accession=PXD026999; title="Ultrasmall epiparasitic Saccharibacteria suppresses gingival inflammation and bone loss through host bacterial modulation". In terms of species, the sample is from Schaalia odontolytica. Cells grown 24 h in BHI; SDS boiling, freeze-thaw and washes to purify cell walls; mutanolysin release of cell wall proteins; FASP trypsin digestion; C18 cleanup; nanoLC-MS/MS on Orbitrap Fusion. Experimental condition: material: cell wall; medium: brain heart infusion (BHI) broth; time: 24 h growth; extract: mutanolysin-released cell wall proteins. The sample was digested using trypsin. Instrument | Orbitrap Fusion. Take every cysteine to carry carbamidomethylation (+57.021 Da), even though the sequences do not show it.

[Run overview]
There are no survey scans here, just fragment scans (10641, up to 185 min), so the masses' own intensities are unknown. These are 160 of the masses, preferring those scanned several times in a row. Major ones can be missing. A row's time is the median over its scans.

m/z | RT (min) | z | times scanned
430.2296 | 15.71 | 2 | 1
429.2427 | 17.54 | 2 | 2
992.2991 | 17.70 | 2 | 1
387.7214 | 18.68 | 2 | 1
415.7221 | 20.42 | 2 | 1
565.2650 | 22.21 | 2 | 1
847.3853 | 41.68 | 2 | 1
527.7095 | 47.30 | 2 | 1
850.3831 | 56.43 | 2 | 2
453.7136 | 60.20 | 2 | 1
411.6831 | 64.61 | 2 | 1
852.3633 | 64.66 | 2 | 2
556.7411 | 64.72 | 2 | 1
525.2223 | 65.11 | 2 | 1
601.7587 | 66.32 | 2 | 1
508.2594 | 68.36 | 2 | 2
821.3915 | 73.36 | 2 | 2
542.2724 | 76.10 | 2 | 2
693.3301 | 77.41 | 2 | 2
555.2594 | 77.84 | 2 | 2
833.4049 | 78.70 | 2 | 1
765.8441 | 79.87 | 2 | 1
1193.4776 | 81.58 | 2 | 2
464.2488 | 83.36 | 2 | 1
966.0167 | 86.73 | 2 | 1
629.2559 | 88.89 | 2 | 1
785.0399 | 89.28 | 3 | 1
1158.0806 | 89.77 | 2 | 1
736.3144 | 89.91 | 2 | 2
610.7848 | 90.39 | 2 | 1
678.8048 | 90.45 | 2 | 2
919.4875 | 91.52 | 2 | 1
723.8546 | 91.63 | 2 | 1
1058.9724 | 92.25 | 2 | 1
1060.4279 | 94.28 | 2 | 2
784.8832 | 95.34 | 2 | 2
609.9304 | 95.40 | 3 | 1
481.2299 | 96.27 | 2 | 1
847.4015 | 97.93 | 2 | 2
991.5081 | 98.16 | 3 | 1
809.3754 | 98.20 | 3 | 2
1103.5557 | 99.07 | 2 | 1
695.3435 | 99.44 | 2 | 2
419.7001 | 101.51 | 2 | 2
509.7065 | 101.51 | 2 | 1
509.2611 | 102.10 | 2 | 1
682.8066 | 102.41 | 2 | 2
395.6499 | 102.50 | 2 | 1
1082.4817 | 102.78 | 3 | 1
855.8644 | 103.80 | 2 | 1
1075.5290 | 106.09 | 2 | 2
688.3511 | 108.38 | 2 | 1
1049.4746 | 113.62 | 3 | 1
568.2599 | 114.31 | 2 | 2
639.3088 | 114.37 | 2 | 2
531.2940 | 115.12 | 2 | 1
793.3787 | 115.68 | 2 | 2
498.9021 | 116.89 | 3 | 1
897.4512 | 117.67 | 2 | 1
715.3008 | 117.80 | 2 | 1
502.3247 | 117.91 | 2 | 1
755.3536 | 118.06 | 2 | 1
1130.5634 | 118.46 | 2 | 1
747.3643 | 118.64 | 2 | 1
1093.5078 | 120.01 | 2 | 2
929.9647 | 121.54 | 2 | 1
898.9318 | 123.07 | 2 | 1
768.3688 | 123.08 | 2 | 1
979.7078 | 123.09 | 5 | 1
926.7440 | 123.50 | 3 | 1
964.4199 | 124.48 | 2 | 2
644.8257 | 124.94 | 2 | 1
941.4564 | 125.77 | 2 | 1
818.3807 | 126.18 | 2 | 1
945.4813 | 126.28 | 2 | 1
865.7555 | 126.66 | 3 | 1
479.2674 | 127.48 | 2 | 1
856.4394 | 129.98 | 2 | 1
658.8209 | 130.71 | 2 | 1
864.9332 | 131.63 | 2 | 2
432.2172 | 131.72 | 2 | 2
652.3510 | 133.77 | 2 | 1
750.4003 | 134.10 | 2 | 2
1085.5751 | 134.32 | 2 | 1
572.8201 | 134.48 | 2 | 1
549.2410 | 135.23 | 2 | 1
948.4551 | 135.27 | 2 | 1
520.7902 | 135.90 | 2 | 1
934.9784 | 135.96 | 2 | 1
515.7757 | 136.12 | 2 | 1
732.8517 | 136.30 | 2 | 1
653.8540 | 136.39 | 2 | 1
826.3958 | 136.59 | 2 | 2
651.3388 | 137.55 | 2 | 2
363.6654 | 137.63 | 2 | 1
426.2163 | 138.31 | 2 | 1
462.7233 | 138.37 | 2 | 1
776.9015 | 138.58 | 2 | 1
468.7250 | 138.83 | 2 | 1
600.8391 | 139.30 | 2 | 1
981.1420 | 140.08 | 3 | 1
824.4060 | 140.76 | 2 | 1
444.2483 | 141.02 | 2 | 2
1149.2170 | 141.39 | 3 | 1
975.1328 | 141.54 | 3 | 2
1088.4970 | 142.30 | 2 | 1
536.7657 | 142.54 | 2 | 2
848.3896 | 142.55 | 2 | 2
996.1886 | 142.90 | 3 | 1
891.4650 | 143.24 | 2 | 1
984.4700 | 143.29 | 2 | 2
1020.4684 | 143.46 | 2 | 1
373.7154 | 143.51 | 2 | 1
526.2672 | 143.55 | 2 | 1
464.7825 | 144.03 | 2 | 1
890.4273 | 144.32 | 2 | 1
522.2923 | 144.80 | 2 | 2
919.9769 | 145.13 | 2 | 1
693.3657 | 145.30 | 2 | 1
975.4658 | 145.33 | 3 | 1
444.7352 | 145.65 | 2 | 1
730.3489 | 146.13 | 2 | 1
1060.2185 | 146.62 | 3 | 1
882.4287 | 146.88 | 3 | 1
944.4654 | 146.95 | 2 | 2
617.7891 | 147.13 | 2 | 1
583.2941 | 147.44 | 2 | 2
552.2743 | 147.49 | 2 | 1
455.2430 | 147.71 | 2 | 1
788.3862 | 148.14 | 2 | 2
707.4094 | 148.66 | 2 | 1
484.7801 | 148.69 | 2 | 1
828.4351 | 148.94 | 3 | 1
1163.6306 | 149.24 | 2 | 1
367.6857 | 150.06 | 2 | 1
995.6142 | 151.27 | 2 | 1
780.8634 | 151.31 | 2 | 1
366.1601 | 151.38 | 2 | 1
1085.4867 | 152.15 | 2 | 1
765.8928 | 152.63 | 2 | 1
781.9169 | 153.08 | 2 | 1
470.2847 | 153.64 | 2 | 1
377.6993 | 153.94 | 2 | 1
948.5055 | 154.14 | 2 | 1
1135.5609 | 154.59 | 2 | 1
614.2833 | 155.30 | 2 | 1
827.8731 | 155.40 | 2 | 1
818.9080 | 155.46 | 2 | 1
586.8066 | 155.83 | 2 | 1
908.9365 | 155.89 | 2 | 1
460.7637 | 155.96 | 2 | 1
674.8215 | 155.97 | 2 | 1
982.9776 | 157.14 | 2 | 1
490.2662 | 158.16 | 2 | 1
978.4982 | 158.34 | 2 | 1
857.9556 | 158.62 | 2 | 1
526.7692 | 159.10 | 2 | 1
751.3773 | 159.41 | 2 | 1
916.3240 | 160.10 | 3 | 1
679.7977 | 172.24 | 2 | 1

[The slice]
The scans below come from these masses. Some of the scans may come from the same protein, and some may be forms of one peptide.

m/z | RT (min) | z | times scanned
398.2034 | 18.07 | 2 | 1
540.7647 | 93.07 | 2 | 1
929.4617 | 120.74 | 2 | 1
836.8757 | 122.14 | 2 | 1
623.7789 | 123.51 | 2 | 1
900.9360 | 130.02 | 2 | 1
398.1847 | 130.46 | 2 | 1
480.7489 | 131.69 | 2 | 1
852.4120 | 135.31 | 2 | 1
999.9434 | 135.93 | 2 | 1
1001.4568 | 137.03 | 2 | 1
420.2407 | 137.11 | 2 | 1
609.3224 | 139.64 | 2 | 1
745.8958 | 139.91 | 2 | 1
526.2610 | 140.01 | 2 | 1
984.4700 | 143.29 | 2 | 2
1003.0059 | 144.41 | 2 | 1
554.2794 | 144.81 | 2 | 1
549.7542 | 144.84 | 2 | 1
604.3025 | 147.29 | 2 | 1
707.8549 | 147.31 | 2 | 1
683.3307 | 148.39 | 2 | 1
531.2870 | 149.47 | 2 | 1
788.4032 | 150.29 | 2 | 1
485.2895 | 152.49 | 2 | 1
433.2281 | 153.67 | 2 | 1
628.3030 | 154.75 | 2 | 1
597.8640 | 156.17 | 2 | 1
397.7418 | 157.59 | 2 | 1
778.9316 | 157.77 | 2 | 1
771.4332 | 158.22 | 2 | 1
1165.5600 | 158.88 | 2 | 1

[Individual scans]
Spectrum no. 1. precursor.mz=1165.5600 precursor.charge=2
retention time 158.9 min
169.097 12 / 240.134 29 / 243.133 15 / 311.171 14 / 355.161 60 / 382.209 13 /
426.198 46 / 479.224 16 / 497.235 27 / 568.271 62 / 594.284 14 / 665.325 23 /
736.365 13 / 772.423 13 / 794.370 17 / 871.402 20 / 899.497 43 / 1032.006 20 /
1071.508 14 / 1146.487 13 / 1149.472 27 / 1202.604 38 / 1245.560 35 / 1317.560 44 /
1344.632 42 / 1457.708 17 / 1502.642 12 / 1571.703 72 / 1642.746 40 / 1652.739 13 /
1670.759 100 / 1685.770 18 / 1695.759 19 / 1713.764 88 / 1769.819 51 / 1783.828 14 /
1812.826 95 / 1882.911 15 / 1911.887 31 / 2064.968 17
Ranked matches:
  TILSELGLNAPAPTGEDSSDDAR as its M+1 isotope (0.60)
  something else (0.40)
From: ACP S-malonyltransferase (APY09_06880, A0A0V8RSX2), if the peptide is right
Labelled peaks: y11 1149.472, y13 1317.560, y15 1502.642

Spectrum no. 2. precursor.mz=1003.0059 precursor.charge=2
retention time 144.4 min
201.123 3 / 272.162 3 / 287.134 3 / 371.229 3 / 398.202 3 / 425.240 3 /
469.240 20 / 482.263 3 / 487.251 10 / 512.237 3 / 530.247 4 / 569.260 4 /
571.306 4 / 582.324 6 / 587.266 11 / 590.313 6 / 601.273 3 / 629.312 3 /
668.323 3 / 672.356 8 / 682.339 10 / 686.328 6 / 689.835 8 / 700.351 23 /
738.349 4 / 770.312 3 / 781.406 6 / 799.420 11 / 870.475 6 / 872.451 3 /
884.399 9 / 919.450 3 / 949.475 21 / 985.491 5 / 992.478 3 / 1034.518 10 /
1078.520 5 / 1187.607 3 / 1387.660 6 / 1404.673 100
Ranked matches:
  TVASGAIPTQEPAYGELGSR as its M+1 isotope (0.90)
From: PPE family domain-containing protein (APY09_04205, A0A0V8RZP7)
Labelled peaks: b2 201.123, b3 272.162, int. ASGA 287.134, b5-18 398.202, b6-18 469.240, b6 487.251, b7-18 582.324, y9 949.475, y10 1078.520, y13-17 1387.660, y13 1404.673

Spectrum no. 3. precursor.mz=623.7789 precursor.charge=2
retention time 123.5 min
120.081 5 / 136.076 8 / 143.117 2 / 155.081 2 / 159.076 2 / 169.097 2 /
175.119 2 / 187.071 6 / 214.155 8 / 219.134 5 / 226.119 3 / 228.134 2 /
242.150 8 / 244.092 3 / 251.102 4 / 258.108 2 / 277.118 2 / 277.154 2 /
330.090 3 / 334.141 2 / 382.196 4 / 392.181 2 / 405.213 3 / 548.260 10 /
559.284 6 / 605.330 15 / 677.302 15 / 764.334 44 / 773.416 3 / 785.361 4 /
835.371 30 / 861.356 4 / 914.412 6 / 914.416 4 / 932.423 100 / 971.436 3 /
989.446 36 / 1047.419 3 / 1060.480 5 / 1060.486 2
Ranked matches:
  ADAGPASENQMR (0.99)
From: ACP S-malonyltransferase (APY09_06880, A0A0V8RSX2)
Labelled peaks: int. GP 155.081, a2 159.076, int. PA 169.097, y1 175.119, b2 187.071, int. AGP 226.119, int. EN 244.092, b3 258.108, y4 548.260, y5 677.302, y6 764.334, y7 835.371, y8-18 914.416, y8 932.423, y9-18 971.436, y9 989.446, y10 1060.486

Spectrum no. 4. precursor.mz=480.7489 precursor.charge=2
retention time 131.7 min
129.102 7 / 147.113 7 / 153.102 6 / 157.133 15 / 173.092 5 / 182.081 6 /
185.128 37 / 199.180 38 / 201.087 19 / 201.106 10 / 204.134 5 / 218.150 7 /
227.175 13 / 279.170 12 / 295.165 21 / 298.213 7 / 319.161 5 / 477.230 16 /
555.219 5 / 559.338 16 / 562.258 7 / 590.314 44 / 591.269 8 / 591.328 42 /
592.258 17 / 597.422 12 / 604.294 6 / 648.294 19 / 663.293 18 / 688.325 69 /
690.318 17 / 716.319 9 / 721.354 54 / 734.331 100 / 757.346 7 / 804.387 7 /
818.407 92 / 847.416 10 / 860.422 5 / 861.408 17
Ranked matches:
  LIAADGTDGK (0.90)
From: Collagen-binding protein (APY09_03365, A0A0V8RZB3)
Labelled peaks: y1-18 129.102, y1 147.113, a2 199.180, y2 204.134, b2 227.175, b3 298.213, y3 319.161, y5 477.230, y6 592.258, y7 663.293, y8-18 716.319, y8 734.331, y9 847.416

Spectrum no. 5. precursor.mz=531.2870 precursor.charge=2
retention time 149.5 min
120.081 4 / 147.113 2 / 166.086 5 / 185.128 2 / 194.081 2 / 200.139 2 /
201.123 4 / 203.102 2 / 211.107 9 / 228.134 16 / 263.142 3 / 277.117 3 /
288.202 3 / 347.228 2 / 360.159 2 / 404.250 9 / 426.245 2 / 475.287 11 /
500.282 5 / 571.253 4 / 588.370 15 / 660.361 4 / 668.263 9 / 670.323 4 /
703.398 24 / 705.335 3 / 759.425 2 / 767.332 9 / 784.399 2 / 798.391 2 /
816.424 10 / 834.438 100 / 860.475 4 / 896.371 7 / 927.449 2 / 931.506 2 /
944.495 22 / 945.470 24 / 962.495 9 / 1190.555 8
Ranked matches:
  VQMDLAGTVK (0.99)
From: Collagen-binding protein (APY09_03365, A0A0V8RZB3)
Labelled peaks: y1 147.113, int. LA 185.128, a2 200.139, int. TV 201.123, b2-17 211.107, b2 228.134, y3 347.228, int. MDL 360.159, y4 404.250, y5 475.287, y6 588.370, y7 703.398, y8-18 816.424, y8 834.438, y9-18 944.495, y9-17 945.470, y9 962.495

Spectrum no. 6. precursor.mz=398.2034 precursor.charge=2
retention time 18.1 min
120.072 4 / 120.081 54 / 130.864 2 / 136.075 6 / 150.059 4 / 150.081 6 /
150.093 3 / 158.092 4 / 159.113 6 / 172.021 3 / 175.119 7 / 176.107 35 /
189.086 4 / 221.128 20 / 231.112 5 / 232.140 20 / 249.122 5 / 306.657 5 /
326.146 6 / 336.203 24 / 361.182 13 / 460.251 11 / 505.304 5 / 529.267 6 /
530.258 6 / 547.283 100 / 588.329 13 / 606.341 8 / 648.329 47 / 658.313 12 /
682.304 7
Ranked matches:
  FTSVEGR (0.99)
From: ACP S-malonyltransferase (APY09_06880, A0A0V8RSX2)
Labelled peaks: F immonium 120.081, y1-17 158.092, y1 175.119, int. TS 189.086, a2 221.128, b2-18 231.112, y2 232.140, b2 249.122, y3 361.182, y4 460.251, y5-18 529.267, y5-17 530.258, y5 547.283, y6 648.329

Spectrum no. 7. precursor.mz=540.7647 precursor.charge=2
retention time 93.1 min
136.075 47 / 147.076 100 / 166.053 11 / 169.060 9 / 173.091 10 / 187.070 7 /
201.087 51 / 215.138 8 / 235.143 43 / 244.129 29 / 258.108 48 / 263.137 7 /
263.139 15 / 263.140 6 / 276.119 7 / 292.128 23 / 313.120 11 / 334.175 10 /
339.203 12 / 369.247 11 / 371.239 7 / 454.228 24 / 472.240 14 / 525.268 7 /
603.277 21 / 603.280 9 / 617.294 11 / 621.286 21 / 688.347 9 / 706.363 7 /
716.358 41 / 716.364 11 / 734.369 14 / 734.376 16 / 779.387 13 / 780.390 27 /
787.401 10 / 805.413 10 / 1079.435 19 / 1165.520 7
Ranked matches:
  YVAEGTLAEGA (0.99)
From: ACP S-malonyltransferase (APY09_06880, A0A0V8RSX2)
Labelled peaks: Y immonium 136.075, y2 147.076, int. EG-18 169.060, int. AE-28 173.091, int. EG 187.070, int. AE 201.087, int. TL 215.138, a2 235.143, y3-18 258.108, b2 263.139, y3 276.119, b3 334.175, b6-18 603.277, b6 621.286, b7-18 716.364, b7 734.369, b8-18 787.401, b8 805.413

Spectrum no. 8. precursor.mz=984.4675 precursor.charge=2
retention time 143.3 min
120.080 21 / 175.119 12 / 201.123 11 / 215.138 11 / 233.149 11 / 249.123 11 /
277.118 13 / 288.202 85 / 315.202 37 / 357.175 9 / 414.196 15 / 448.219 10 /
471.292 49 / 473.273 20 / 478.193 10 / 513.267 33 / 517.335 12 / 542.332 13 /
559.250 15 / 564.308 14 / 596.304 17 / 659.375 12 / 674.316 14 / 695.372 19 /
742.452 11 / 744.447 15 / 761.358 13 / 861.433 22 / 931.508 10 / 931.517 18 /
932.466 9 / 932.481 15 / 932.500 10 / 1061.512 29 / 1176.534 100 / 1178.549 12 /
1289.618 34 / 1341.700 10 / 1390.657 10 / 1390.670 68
Ranked matches:
  FEGGSVTIDEASDSVSAPAK as its M+1 isotope (0.99)
From: Thymidylate kinase (tmk, A0A0V8RZJ3)
Labelled peaks: F immonium 120.080, y2-17 201.123, int. TI 215.138, a2 249.123, b2 277.118, y3 315.202, y5 473.273, b5 478.193, b6-18 559.250, y7 659.375, y9 861.433, y10 932.466, y11 1061.512, y12 1176.534, y13 1289.618, y14 1390.670

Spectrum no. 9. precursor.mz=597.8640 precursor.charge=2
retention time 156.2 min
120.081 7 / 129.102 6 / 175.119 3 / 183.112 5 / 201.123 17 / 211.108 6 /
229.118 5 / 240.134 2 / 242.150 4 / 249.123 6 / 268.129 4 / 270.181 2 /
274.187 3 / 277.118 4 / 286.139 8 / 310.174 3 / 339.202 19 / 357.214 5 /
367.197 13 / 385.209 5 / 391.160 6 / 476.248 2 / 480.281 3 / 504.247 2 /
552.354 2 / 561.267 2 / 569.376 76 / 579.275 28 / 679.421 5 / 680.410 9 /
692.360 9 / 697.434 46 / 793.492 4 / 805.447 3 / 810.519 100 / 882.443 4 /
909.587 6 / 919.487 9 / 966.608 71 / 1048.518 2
Ranked matches:
  EVGVLQPVVVR (0.99)
From: Chromosome partitioning protein ParB (APY09_02605, A0A0V8RZB6)
Labelled peaks: y1 175.119, a2 201.123, b2-18 211.108, b2 229.118, int. LQ 242.150, b3-18 268.129, int. GVL 270.181, y2 274.187, b3 286.139, int. LQP 339.202, a4 357.214, b4-18 367.197, b4 385.209, b5-18 480.281, y5-17 552.354, y5 569.376, y6-17 680.410, y6 697.434, y7-17 793.492, b8-17 805.447, y7 810.519, y8 909.587, y9 966.608

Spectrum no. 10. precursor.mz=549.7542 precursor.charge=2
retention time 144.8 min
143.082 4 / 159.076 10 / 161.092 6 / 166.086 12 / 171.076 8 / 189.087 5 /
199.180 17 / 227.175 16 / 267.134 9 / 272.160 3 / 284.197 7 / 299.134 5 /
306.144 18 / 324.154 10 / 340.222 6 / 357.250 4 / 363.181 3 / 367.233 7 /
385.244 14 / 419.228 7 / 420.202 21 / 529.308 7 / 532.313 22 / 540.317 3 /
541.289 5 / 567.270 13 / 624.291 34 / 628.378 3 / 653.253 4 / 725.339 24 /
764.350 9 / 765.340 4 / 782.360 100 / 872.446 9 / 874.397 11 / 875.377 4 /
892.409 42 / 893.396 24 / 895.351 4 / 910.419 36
Ranked matches:
  STQGTGFGGMR (0.99)
From: ACP S-malonyltransferase (APY09_06880, A0A0V8RSX2)
Labelled peaks: int. GT 159.076, a2 161.092, b2-18 171.076, b2 189.087, b3-18 299.134, int. TGF 306.144, y3 363.181, y4 420.202, y5 567.270, y6 624.291, y7 725.339, y8-18 764.350, y8-17 765.340, y8 782.360, y9-18 892.409, y9-17 893.396, y9 910.419

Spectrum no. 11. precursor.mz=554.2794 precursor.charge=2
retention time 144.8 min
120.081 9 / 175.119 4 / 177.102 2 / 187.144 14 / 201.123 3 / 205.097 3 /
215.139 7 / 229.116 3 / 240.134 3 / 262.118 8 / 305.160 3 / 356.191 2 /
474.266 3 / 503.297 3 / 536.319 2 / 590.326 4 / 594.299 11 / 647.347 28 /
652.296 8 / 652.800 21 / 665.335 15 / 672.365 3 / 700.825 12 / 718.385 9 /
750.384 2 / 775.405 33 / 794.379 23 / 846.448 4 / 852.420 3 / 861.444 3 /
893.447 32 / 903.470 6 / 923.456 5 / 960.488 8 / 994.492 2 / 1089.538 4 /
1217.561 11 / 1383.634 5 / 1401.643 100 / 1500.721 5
Ranked matches:
  FGGAGAGSSALGR (0.99)
From: PPE family domain-containing protein (APY09_04205, A0A0V8RZP7)
Labelled peaks: F immonium 120.081, y1 175.119, a2 177.102, b2 205.097, b3 262.118, y5 503.297, y6 590.326, y7 647.347, y8 718.385, y9 775.405, y10 846.448, y11 903.470, y12 960.488

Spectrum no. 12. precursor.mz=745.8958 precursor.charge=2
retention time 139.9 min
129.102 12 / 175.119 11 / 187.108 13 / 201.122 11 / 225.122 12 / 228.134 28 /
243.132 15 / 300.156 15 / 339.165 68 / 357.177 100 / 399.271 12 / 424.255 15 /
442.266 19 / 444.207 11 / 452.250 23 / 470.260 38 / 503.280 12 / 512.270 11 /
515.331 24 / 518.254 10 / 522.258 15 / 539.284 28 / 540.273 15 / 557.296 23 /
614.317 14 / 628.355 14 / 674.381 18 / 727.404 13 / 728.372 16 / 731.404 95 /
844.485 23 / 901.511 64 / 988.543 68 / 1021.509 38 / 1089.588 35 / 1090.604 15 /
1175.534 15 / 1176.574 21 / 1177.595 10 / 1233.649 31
Ranked matches:
  GVTGSTSGLGGASAAGLK (0.90)
From: PPE family domain-containing protein (APY09_04205, A0A0V8RZP7)
Labelled peaks: a2 129.102, int. GLG 228.134, y5-17 442.266, y8 674.381, y9 731.404, y10 844.485, y11 901.511, y12 988.543, y13 1089.588, y15 1233.649

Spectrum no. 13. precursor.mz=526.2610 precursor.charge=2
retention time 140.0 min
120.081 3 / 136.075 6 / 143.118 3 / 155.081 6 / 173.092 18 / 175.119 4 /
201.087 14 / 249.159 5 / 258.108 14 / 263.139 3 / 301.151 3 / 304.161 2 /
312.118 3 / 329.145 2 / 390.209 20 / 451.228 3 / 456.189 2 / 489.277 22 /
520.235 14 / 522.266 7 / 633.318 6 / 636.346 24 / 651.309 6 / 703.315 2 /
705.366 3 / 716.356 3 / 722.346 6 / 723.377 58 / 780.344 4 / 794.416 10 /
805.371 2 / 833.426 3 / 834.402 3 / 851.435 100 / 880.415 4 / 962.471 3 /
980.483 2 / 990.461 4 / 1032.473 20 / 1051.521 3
Ranked matches:
  AEGASFVGTGR (0.99)
From: ACP S-malonyltransferase (APY09_06880, A0A0V8RSX2)
Labelled peaks: F immonium 120.081, a2 173.092, y1 175.119, b2 201.087, b3 258.108, a4 301.151, b4 329.145, y4 390.209, y5 489.277, y6 636.346, y7-18 705.366, y7 723.377, y8 794.416, y9-18 833.426, y9-17 834.402, y9 851.435, y10-18 962.471, y10 980.483, parent 1051.521

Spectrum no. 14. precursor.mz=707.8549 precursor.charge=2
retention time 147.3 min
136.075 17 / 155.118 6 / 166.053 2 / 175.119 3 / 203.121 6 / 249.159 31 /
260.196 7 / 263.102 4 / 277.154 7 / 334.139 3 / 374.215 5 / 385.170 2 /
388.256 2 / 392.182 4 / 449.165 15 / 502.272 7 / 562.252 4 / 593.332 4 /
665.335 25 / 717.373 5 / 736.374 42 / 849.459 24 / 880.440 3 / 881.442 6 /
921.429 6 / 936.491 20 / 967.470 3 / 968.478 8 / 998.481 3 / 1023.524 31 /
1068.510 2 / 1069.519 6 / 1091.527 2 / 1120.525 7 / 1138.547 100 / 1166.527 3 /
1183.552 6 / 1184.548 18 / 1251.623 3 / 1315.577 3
Ranked matches:
  YIDSSLAYQGAAR (0.99)
From: Thymidylate kinase (tmk, A0A0V8RZJ3)
Labelled peaks: Y immonium 136.075, y1 175.119, a2 249.159, b2 277.154, y4 374.215, b3 392.182, y5 502.272, y6 665.335, y7 736.374, y8 849.459, y9 936.491, y10 1023.524, y11 1138.547, y12 1251.623

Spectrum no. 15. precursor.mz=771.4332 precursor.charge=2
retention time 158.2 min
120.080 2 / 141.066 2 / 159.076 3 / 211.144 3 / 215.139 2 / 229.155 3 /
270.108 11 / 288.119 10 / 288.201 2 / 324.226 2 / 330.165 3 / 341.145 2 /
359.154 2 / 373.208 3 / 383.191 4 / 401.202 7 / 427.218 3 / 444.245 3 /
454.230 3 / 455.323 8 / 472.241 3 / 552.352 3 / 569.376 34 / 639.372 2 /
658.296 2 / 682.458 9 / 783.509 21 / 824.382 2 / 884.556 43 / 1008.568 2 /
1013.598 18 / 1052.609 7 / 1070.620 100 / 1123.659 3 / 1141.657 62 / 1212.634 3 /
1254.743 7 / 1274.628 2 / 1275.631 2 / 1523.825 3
Ranked matches:
  ASELAGETTIPAIIR (0.99)
From: Chromosome partitioning protein ParB (APY09_02605, A0A0V8RZB6)
Labelled peaks: b2-18 141.066, b2 159.076, int. IP 211.144, int. TI 215.139, b3-18 270.108, b3 288.119, y2 288.201, int. SEL 330.165, int. AGET 359.154, a4 373.208, b4-18 383.191, b4 401.202, a5 444.245, b5-18 454.230, b5 472.241, y5-17 552.352, y5 569.376, y6 682.458, y7 783.509, y8 884.556, y9 1013.598, y10-18 1052.609, y10 1070.620, y11 1141.657, y12 1254.743

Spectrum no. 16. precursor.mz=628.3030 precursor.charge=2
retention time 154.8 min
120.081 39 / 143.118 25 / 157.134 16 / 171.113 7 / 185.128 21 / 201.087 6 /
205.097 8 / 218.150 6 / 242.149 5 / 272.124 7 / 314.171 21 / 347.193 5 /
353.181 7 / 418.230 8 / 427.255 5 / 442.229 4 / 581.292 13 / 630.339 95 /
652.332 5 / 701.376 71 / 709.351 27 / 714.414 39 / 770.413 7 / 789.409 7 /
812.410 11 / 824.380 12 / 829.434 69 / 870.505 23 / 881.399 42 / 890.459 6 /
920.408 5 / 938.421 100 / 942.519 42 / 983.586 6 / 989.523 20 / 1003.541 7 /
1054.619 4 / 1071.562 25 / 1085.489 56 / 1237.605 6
Ranked matches:
  GIFGGDGAYAEAK (0.99)
From: ACP S-malonyltransferase (APY09_06880, A0A0V8RSX2)
Labelled peaks: F immonium 120.081, a2 143.118, b2 171.113, y2 218.150, int. AEA 272.124, y3 347.193, y4 418.230, y5 581.292, y6 652.332, y7 709.351, y8 824.380, y9 881.399, y10-18 920.408, y10 938.421, y11 1085.489

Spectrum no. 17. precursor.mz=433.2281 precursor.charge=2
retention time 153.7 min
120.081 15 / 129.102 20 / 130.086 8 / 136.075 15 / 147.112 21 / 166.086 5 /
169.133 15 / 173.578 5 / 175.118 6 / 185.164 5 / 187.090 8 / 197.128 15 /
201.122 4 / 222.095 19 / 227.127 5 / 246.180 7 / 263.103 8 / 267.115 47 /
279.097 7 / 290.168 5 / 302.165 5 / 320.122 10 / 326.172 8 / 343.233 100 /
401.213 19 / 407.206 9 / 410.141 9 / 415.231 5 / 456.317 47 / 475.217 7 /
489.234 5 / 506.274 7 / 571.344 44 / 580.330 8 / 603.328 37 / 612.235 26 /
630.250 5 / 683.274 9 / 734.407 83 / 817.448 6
Ranked matches:
  MYDLPVK (0.99)
From: Pyruvate dehydrogenase (APY09_01090, A0A0V8RY55)
Labelled peaks: y1-18 129.102, y1-17 130.086, Y immonium 136.075, y1 147.112, int. PV-28 169.133, int. PV 197.128, y2 246.180, a2 267.115, int. YD 279.097, int. DLP 326.172, y3 343.233, b3 410.141, y4 456.317, int. YDLP 489.234, y5 571.344, y6 734.407

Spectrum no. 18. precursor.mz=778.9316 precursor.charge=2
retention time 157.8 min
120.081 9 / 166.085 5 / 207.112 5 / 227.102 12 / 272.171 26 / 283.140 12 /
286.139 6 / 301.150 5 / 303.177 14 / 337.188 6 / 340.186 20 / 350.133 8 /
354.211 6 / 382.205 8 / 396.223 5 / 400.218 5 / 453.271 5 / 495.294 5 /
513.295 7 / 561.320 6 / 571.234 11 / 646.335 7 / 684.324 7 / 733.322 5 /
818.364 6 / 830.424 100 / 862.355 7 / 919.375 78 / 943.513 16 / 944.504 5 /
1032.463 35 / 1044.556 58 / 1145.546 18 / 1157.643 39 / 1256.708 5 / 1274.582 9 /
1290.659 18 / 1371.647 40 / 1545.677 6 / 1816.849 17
Ranked matches:
  GGVSVITLPGDVSDLK (0.90)
From: Pyruvate dehydrogenase (APY09_01090, A0A0V8RY55)
Labelled peaks: b4-18 283.140, b4 301.150, b5-18 382.205, b5 400.218, b6-18 495.294, y5 561.320, int. PGDVSD 571.234, y8 830.424, y9 943.513, y10 1044.556, y11 1157.643, y12 1256.708

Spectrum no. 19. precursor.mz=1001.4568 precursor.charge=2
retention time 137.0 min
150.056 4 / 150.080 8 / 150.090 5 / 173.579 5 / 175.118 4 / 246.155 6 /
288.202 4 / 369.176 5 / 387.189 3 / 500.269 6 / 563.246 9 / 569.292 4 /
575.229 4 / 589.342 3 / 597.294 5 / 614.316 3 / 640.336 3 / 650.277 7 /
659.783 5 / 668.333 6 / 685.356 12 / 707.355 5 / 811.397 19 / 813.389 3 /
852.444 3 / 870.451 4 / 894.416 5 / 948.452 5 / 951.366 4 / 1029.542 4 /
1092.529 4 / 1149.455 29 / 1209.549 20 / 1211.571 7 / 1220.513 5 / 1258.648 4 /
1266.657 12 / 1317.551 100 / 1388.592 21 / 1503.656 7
Ranked matches:
  SELGLNAPAPTGEDSSDDAR (0.99)
From: ACP S-malonyltransferase (APY09_06880, A0A0V8RSX2)
Labelled peaks: y1 175.118, y2 246.155, b4-18 369.176, b4 387.189, b5 500.269, y5 563.246, y11^2 575.229, b6-17 597.294, b6 614.316, y6 650.277, b7-17 668.333, b7 685.356, y9 951.366, y11 1149.455, y12 1220.513, y13 1317.551, y14 1388.592

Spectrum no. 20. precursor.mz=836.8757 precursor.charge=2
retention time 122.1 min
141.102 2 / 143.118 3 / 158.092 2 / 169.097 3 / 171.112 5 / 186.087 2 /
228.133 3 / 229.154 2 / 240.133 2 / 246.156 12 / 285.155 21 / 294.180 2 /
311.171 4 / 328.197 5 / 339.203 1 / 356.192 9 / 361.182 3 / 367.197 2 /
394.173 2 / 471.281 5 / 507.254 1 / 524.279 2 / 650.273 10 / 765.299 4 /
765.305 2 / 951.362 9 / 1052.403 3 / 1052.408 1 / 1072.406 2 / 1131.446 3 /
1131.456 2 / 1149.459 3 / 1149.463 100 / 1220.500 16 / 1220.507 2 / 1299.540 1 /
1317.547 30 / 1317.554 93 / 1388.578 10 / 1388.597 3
Against scan 19, the neutral mass is about 329.16 Da lighter. Shared peaks include scan 19's y2, y6, y9, y11, y12, y13 and y14. Shifted by that mass: scan 19's b5 to 171.112 (b2 here), b6 to 285.155 (b3 here), b7 to 356.192 (b4 here).
Ranked matches:
  GLNAPAPTGEDSSDDAR (0.99)
From: ACP S-malonyltransferase (APY09_06880, A0A0V8RSX2)
Labelled peaks: int. AP-28 141.102, a2 143.118, y1-17 158.092, int. AP 169.097, b2 171.112, int. NA 186.087, int. LN 228.133, int. APA 240.133, y2 246.156, b3 285.155, a4 328.197, b4 356.192, y3 361.182, int. PAPT 367.197, b6-17 507.254, b6 524.279, y6 650.273, y7 765.299, y9 951.362, y10 1052.408, y11-18 1131.456, y11 1149.463, y12 1220.500, y13-18 1299.540, y13 1317.554, y14 1388.597

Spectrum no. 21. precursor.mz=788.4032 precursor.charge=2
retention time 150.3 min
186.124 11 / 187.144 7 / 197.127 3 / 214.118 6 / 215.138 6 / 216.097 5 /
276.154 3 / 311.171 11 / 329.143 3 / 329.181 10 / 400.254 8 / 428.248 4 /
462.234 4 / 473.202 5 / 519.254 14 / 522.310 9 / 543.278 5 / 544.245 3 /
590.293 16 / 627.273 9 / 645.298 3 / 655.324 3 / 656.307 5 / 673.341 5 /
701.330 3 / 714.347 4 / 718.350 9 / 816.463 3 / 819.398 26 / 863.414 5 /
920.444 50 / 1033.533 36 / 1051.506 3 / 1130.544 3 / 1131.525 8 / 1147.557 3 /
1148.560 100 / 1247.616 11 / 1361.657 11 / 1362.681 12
Ranked matches:
  LTNVDLTTQAGWEK (0.99)
From: Collagen-binding protein (APY09_03365, A0A0V8RZB3)
Labelled peaks: int. NV-28 186.124, a2 187.144, b2-18 197.127, int. NV 214.118, b2 215.138, int. TN 216.097, y2 276.154, b3-18 311.171, int. NVD 329.143, b3 329.181, a4 400.254, b4 428.248, y3 462.234, y4 519.254, b5 543.278, y5 590.293, y6-17 701.330, y6 718.350, y7 819.398, y8 920.444, y9 1033.533, y10-18 1130.544, y10-17 1131.525, y10 1148.560, y11 1247.616, y12 1361.657

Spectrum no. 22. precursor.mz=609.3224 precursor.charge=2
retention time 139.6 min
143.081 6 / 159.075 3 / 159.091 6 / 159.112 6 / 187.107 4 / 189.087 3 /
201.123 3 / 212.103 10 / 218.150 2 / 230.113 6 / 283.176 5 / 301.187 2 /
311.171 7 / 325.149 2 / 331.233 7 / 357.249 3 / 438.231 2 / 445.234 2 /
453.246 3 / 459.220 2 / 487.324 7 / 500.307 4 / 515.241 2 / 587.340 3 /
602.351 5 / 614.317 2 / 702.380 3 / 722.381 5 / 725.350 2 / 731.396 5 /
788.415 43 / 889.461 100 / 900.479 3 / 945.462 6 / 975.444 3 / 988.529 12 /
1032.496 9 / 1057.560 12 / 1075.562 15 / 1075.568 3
Ranked matches:
  AASVTGEDGVLAK (0.99)
From: ACP S-malonyltransferase (APY09_06880, A0A0V8RSX2)
Labelled peaks: b2 143.081, int. AS 159.075, int. SV-28 159.112, int. SV 187.107, y2-17 201.123, b3-18 212.103, y2 218.150, b3 230.113, b4-18 311.171, y3 331.233, y9^2 445.234, y5 487.324, y6 602.351, y7 731.396, y8 788.415, y9 889.461, y10 988.529, y11-18 1057.560, y11 1075.562

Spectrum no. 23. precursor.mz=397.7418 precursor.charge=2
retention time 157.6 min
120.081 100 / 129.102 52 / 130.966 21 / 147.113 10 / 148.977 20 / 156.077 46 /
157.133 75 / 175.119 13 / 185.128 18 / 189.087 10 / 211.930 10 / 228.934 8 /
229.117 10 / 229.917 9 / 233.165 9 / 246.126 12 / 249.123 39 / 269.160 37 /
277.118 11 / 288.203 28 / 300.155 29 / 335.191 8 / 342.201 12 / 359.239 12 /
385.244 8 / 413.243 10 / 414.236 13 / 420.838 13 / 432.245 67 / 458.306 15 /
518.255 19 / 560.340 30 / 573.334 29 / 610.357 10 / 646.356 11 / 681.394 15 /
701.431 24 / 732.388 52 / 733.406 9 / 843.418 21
Ranked matches:
  IADLILH (0.99)
From: Chromosome partitioning protein ParB (APY09_02605, A0A0V8RZB6)
Labelled peaks: y1 156.077, a2 157.133, b2 185.128, y2 269.160, b3 300.155, int. DLI 342.201, a4 385.244, b4 413.243, y5 610.357, y6 681.394

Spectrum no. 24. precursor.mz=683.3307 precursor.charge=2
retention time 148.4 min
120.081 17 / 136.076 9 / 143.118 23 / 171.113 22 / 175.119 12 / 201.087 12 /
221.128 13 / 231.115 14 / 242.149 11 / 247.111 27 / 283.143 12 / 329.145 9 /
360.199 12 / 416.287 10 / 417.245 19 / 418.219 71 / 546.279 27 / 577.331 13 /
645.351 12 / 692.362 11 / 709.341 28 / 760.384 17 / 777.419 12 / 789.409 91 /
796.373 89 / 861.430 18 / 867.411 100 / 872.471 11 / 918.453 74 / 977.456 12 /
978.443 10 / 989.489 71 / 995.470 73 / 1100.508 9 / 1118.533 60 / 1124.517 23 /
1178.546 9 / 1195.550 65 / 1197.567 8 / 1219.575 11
Ranked matches:
  AVAEQASYWANR (0.99)
From: ACP S-malonyltransferase (APY09_06880, A0A0V8RSX2)
Labelled peaks: Y immonium 136.076, a2 143.118, b2 171.113, y1 175.119, int. AE 201.087, b3 242.149, int. AEQ 329.145, y3 360.199, y4 546.279, y5 709.341, y6 796.373, y7 867.411, y8-18 977.456, y8-17 978.443, y8 995.470, y9 1124.517, y10 1195.550

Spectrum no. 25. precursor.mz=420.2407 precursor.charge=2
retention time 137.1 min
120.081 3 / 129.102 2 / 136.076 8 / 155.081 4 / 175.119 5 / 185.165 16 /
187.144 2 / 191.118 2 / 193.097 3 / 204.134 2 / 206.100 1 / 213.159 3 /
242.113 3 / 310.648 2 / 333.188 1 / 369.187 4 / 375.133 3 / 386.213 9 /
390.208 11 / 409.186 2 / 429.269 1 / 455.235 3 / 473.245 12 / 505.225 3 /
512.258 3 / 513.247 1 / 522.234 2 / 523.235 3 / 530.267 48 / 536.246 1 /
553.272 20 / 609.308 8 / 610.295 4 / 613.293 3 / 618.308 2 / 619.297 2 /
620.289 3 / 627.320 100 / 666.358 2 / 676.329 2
Ranked matches:
  VLPGSPNR (0.99)
From: ACP S-malonyltransferase (APY09_06880, A0A0V8RSX2)
Labelled peaks: int. PG 155.081, y1 175.119, a2 185.165, b2 213.159, int. PGS 242.113, y3-17 369.187, y3 386.213, y4-18 455.235, y4 473.245, y5-18 512.258, y5 530.267, y6-18 609.308, y6-17 610.295, y6 627.320

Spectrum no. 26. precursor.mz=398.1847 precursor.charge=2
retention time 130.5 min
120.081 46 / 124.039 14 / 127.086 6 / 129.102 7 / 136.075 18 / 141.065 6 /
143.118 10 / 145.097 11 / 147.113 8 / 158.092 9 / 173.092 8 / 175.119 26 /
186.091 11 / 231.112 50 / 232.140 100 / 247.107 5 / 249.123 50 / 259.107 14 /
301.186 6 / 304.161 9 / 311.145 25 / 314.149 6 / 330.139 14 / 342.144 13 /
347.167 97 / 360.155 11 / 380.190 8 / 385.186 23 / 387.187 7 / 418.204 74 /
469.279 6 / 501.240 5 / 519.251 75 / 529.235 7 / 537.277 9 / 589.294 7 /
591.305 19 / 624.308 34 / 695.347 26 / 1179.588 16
Ranked matches:
  EFTADGR (0.99)
From: Collagen-binding protein (APY09_03365, A0A0V8RZB3)
Labelled peaks: F immonium 120.081, int. TA-28 145.097, y1-17 158.092, int. TA 173.092, y1 175.119, y2 232.140, a2 249.123, b2-18 259.107, y3-17 330.139, y3 347.167, b3-18 360.155, y4 418.204, y5-18 501.240, y5 519.251

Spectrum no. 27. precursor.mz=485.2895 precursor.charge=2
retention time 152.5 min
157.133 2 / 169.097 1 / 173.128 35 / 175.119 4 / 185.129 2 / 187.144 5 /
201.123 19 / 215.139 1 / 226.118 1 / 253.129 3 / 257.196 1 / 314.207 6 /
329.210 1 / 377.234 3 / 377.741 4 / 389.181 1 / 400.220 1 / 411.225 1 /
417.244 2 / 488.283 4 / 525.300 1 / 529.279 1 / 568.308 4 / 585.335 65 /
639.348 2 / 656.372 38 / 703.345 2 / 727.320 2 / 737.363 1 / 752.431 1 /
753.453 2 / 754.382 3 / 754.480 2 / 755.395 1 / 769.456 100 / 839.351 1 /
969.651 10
Ranked matches:
  TVIAPALER (0.99)
From: Thymidylate kinase (tmk, A0A0V8RZJ3)
Labelled peaks: int. IA-28 157.133, int. AP 169.097, a2 173.128, y1 175.119, int. IA 185.129, b2 201.123, b3 314.207, y3-17 400.220, int. PALE 411.225, y3 417.244, y4 488.283, y5-17 568.308, y5 585.335, y6-17 639.348, y6 656.372, y7-17 752.431, y7 769.456

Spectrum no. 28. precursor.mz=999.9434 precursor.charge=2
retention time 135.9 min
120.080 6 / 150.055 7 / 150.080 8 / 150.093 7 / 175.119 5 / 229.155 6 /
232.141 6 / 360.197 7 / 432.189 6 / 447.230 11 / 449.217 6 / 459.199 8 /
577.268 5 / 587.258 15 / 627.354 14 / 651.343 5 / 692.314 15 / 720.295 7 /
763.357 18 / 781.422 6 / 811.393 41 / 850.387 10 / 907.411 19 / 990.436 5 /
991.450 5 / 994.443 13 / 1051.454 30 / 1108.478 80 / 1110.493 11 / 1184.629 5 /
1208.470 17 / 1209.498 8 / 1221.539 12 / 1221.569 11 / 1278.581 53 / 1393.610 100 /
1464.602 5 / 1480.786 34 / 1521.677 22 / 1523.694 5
Ranked matches:
  FGGSGAGAN[Deamidated]GLGGSGSAGGMSGAGR as its M+1 isotope (0.90)
From: PPE family domain-containing protein (APY09_04205, A0A0V8RZP7)
Labelled peaks: F immonium 120.080, y1 175.119, y2 232.141, y4 360.197, y5 447.230, b6-18 459.199, b8-18 587.258, y8 692.314, b9 720.295, y9 763.357, y10 850.387, y11 907.411, parent-18^2 990.436, y12 994.443, y13 1051.454, y14 1108.478, y15 1221.569, y16 1278.581, y17 1393.610, y19 1521.677

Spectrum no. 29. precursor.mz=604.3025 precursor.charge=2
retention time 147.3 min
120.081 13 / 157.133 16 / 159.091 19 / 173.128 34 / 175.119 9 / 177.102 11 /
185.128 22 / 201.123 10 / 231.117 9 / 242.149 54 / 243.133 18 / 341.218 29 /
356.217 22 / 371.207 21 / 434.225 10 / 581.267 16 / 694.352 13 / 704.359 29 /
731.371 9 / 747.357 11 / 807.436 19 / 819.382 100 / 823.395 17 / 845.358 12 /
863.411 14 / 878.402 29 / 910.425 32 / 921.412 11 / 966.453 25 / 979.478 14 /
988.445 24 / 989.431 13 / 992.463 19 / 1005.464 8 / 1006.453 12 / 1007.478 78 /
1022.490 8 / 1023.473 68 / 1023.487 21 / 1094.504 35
Ranked matches:
  LAGFN[Deamidated]GNVDTAK (0.98)
From: Collagen-binding protein (APY09_03365, A0A0V8RZB3)
Labelled peaks: F immonium 120.081, a2 157.133, b2 185.128, y2-17 201.123, b3 242.149, b4-18 371.207, y4 434.225, y7 704.359, y8 819.382, y9 966.453, y10-18 1005.464, y10-17 1006.453, y10 1023.473, y11 1094.504

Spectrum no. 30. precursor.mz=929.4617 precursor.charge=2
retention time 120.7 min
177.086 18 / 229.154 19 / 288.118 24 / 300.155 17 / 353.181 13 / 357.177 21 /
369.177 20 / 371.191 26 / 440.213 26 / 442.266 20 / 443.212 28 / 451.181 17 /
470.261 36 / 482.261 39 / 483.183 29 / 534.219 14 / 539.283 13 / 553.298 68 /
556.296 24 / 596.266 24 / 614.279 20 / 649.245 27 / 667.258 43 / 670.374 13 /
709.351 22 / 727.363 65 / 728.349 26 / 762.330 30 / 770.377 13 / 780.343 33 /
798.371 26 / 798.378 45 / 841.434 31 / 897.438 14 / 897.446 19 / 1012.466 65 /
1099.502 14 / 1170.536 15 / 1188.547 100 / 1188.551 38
Ranked matches:
  EGIAVSLPSAGGASGGGVVDSA (0.60)
  something else (0.40)
From: ACP S-malonyltransferase (APY09_06880, A0A0V8RSX2), if the peptide is right
Labelled peaks: y2 177.086, b3 300.155, b4-18 353.181, b4 371.191, a5 442.266, b5 470.261, b6-18 539.283, b7 670.374, y15-18 1170.536, y15 1188.551

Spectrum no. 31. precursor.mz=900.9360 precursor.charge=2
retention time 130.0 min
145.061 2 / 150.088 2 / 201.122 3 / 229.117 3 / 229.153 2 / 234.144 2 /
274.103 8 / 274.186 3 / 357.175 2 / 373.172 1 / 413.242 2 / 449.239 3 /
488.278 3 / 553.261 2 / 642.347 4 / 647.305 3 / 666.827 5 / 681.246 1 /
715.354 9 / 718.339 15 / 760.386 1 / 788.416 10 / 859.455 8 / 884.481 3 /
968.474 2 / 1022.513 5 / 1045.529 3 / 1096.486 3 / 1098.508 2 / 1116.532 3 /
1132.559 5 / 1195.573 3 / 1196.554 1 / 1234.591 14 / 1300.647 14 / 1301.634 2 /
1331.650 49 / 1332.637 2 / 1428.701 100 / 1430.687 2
Ranked matches:
  SGEVPPPDYPNSEVVSK (0.99)
From: Collagen-binding protein (APY09_03365, A0A0V8RZB3)
Labelled peaks: b2 145.061, int. EV-28 201.122, int. EV 229.117, y2 234.144, b3 274.103, b4 373.172, y8 859.455, y9 1022.513, y11 1234.591, y12 1331.650, y13 1428.701

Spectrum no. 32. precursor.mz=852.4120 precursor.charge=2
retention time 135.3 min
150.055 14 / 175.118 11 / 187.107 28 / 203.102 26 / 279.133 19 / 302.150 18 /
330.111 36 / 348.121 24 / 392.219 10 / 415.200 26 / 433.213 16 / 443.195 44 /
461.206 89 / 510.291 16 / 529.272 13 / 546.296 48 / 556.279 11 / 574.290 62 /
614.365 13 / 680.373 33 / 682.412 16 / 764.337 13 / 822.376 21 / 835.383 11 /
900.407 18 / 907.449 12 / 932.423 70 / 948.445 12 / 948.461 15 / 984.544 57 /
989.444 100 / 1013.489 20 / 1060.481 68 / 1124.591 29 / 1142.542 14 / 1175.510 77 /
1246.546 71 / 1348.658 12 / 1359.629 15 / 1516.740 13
Against scan 3, the neutral mass is about 457.27 Da heavier. Recurring here: that scan's y1, y6, y8, y9 and y10.
Ranked matches:
  VSGTLADAGPASENQMR (0.90)
From: ACP S-malonyltransferase (APY09_06880, A0A0V8RSX2)
Labelled peaks: y1 175.118, b2 187.107, y6 764.337, y8 932.423, y9 989.444, y10 1060.481, y11 1175.510, y12 1246.546, y13 1359.629

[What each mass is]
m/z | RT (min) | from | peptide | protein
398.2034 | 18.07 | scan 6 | FTSVEGR | ACP S-malonyltransferase (A0A0V8RSX2)
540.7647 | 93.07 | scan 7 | YVAEGTLAEGA | ACP S-malonyltransferase (A0A0V8RSX2)
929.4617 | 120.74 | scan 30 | EGIAVSLPSAGGASGGGVVDSA (uncertain) | ACP S-malonyltransferase (A0A0V8RSX2), if the peptide is right
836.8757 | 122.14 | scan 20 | GLNAPAPTGEDSSDDAR | ACP S-malonyltransferase (A0A0V8RSX2)
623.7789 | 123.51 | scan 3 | ADAGPASENQMR | ACP S-malonyltransferase (A0A0V8RSX2)
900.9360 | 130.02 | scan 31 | SGEVPPPDYPNSEVVSK | Collagen-binding protein (A0A0V8RZB3)
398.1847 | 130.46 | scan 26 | EFTADGR | Collagen-binding protein (A0A0V8RZB3)
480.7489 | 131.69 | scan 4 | LIAADGTDGK | Collagen-binding protein (A0A0V8RZB3)
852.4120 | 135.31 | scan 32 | VSGTLADAGPASENQMR | ACP S-malonyltransferase (A0A0V8RSX2)
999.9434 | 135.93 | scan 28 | FGGSGAGAN[Deamidated]GLGGSGSAGGMSGAGR as its M+1 isotope | PPE family domain-containing protein (A0A0V8RZP7)
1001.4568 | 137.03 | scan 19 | SELGLNAPAPTGEDSSDDAR | ACP S-malonyltransferase (A0A0V8RSX2)
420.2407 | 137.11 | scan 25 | VLPGSPNR | ACP S-malonyltransferase (A0A0V8RSX2)
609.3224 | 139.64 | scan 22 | AASVTGEDGVLAK | ACP S-malonyltransferase (A0A0V8RSX2)
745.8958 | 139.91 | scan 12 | GVTGSTSGLGGASAAGLK | PPE family domain-containing protein (A0A0V8RZP7)
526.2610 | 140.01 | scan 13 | AEGASFVGTGR | ACP S-malonyltransferase (A0A0V8RSX2)
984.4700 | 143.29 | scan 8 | FEGGSVTIDEASDSVSAPAK as its M+1 isotope | tmk
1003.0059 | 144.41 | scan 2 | TVASGAIPTQEPAYGELGSR as its M+1 isotope | PPE family domain-containing protein (A0A0V8RZP7)
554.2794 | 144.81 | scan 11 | FGGAGAGSSALGR | PPE family domain-containing protein (A0A0V8RZP7)
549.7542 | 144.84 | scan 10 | STQGTGFGGMR | ACP S-malonyltransferase (A0A0V8RSX2)
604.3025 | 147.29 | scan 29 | LAGFN[Deamidated]GNVDTAK | Collagen-binding protein (A0A0V8RZB3)
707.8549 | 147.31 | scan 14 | YIDSSLAYQGAAR | tmk
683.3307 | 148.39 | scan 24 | AVAEQASYWANR | ACP S-malonyltransferase (A0A0V8RSX2)
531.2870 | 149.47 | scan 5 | VQMDLAGTVK | Collagen-binding protein (A0A0V8RZB3)
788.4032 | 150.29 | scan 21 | LTNVDLTTQAGWEK | Collagen-binding protein (A0A0V8RZB3)
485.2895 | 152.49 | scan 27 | TVIAPALER | tmk
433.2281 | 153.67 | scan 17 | MYDLPVK | Pyruvate dehydrogenase (A0A0V8RY55)
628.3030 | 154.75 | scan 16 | GIFGGDGAYAEAK | ACP S-malonyltransferase (A0A0V8RSX2)
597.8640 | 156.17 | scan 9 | EVGVLQPVVVR | Chromosome partitioning protein ParB (A0A0V8RZB6)
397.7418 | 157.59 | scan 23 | IADLILH | Chromosome partitioning protein ParB (A0A0V8RZB6)
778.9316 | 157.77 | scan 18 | GGVSVITLPGDVSDLK | Pyruvate dehydrogenase (A0A0V8RY55)
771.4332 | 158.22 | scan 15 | ASELAGETTIPAIIR | Chromosome partitioning protein ParB (A0A0V8RZB6)
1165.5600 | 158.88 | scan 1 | TILSELGLNAPAPTGEDSSDDAR as its M+1 isotope (uncertain) | ACP S-malonyltransferase (A0A0V8RSX2), if the peptide is right

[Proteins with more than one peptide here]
- Scans 2, 11, 12 and 28: 4 peptides of PPE family domain-containing protein (APY09_04205, A0A0V8RZP7). These scans cover residues 251-270, 371-408 and 416-433 of its 565 residues.
- Scans 3, 6, 7, 10, 13, 16, 19, 20, 22, 24, 25 and 32: 12 peptides of ACP S-malonyltransferase (APY09_06880, A0A0V8RSX2). These scans cover residues 1968-1980, 1987-2006, 2049-2078, 2218-2234, 2263-2283, 2652-2662 and 3028-3034 of its 3075 residues. Scans 1 and 30 may belong here too.
- Scans 4, 5, 21, 26, 29 and 31: 6 peptides of Collagen-binding protein (APY09_03365, A0A0V8RZB3). These scans cover residues 109-134, 281-290, 297-303, 317-326 and 354-370 of its 545 residues.
- Scans 8, 14 and 27: 3 peptides of Thymidylate kinase (tmk, A0A0V8RZJ3). These scans cover residues 81-89, 98-110 and 204-223 of its 269 residues.
- Scans 9, 15 and 23: 3 peptides of Chromosome partitioning protein ParB (APY09_02605, A0A0V8RZB6). These scans cover residues 187-197, 231-245 and 422-428 of its 428 residues.
- Scans 17 and 18: 2 peptides of Pyruvate dehydrogenase (APY09_01090, A0A0V8RY55). These scans cover residues 155-170 and 452-458 of its 580 residues.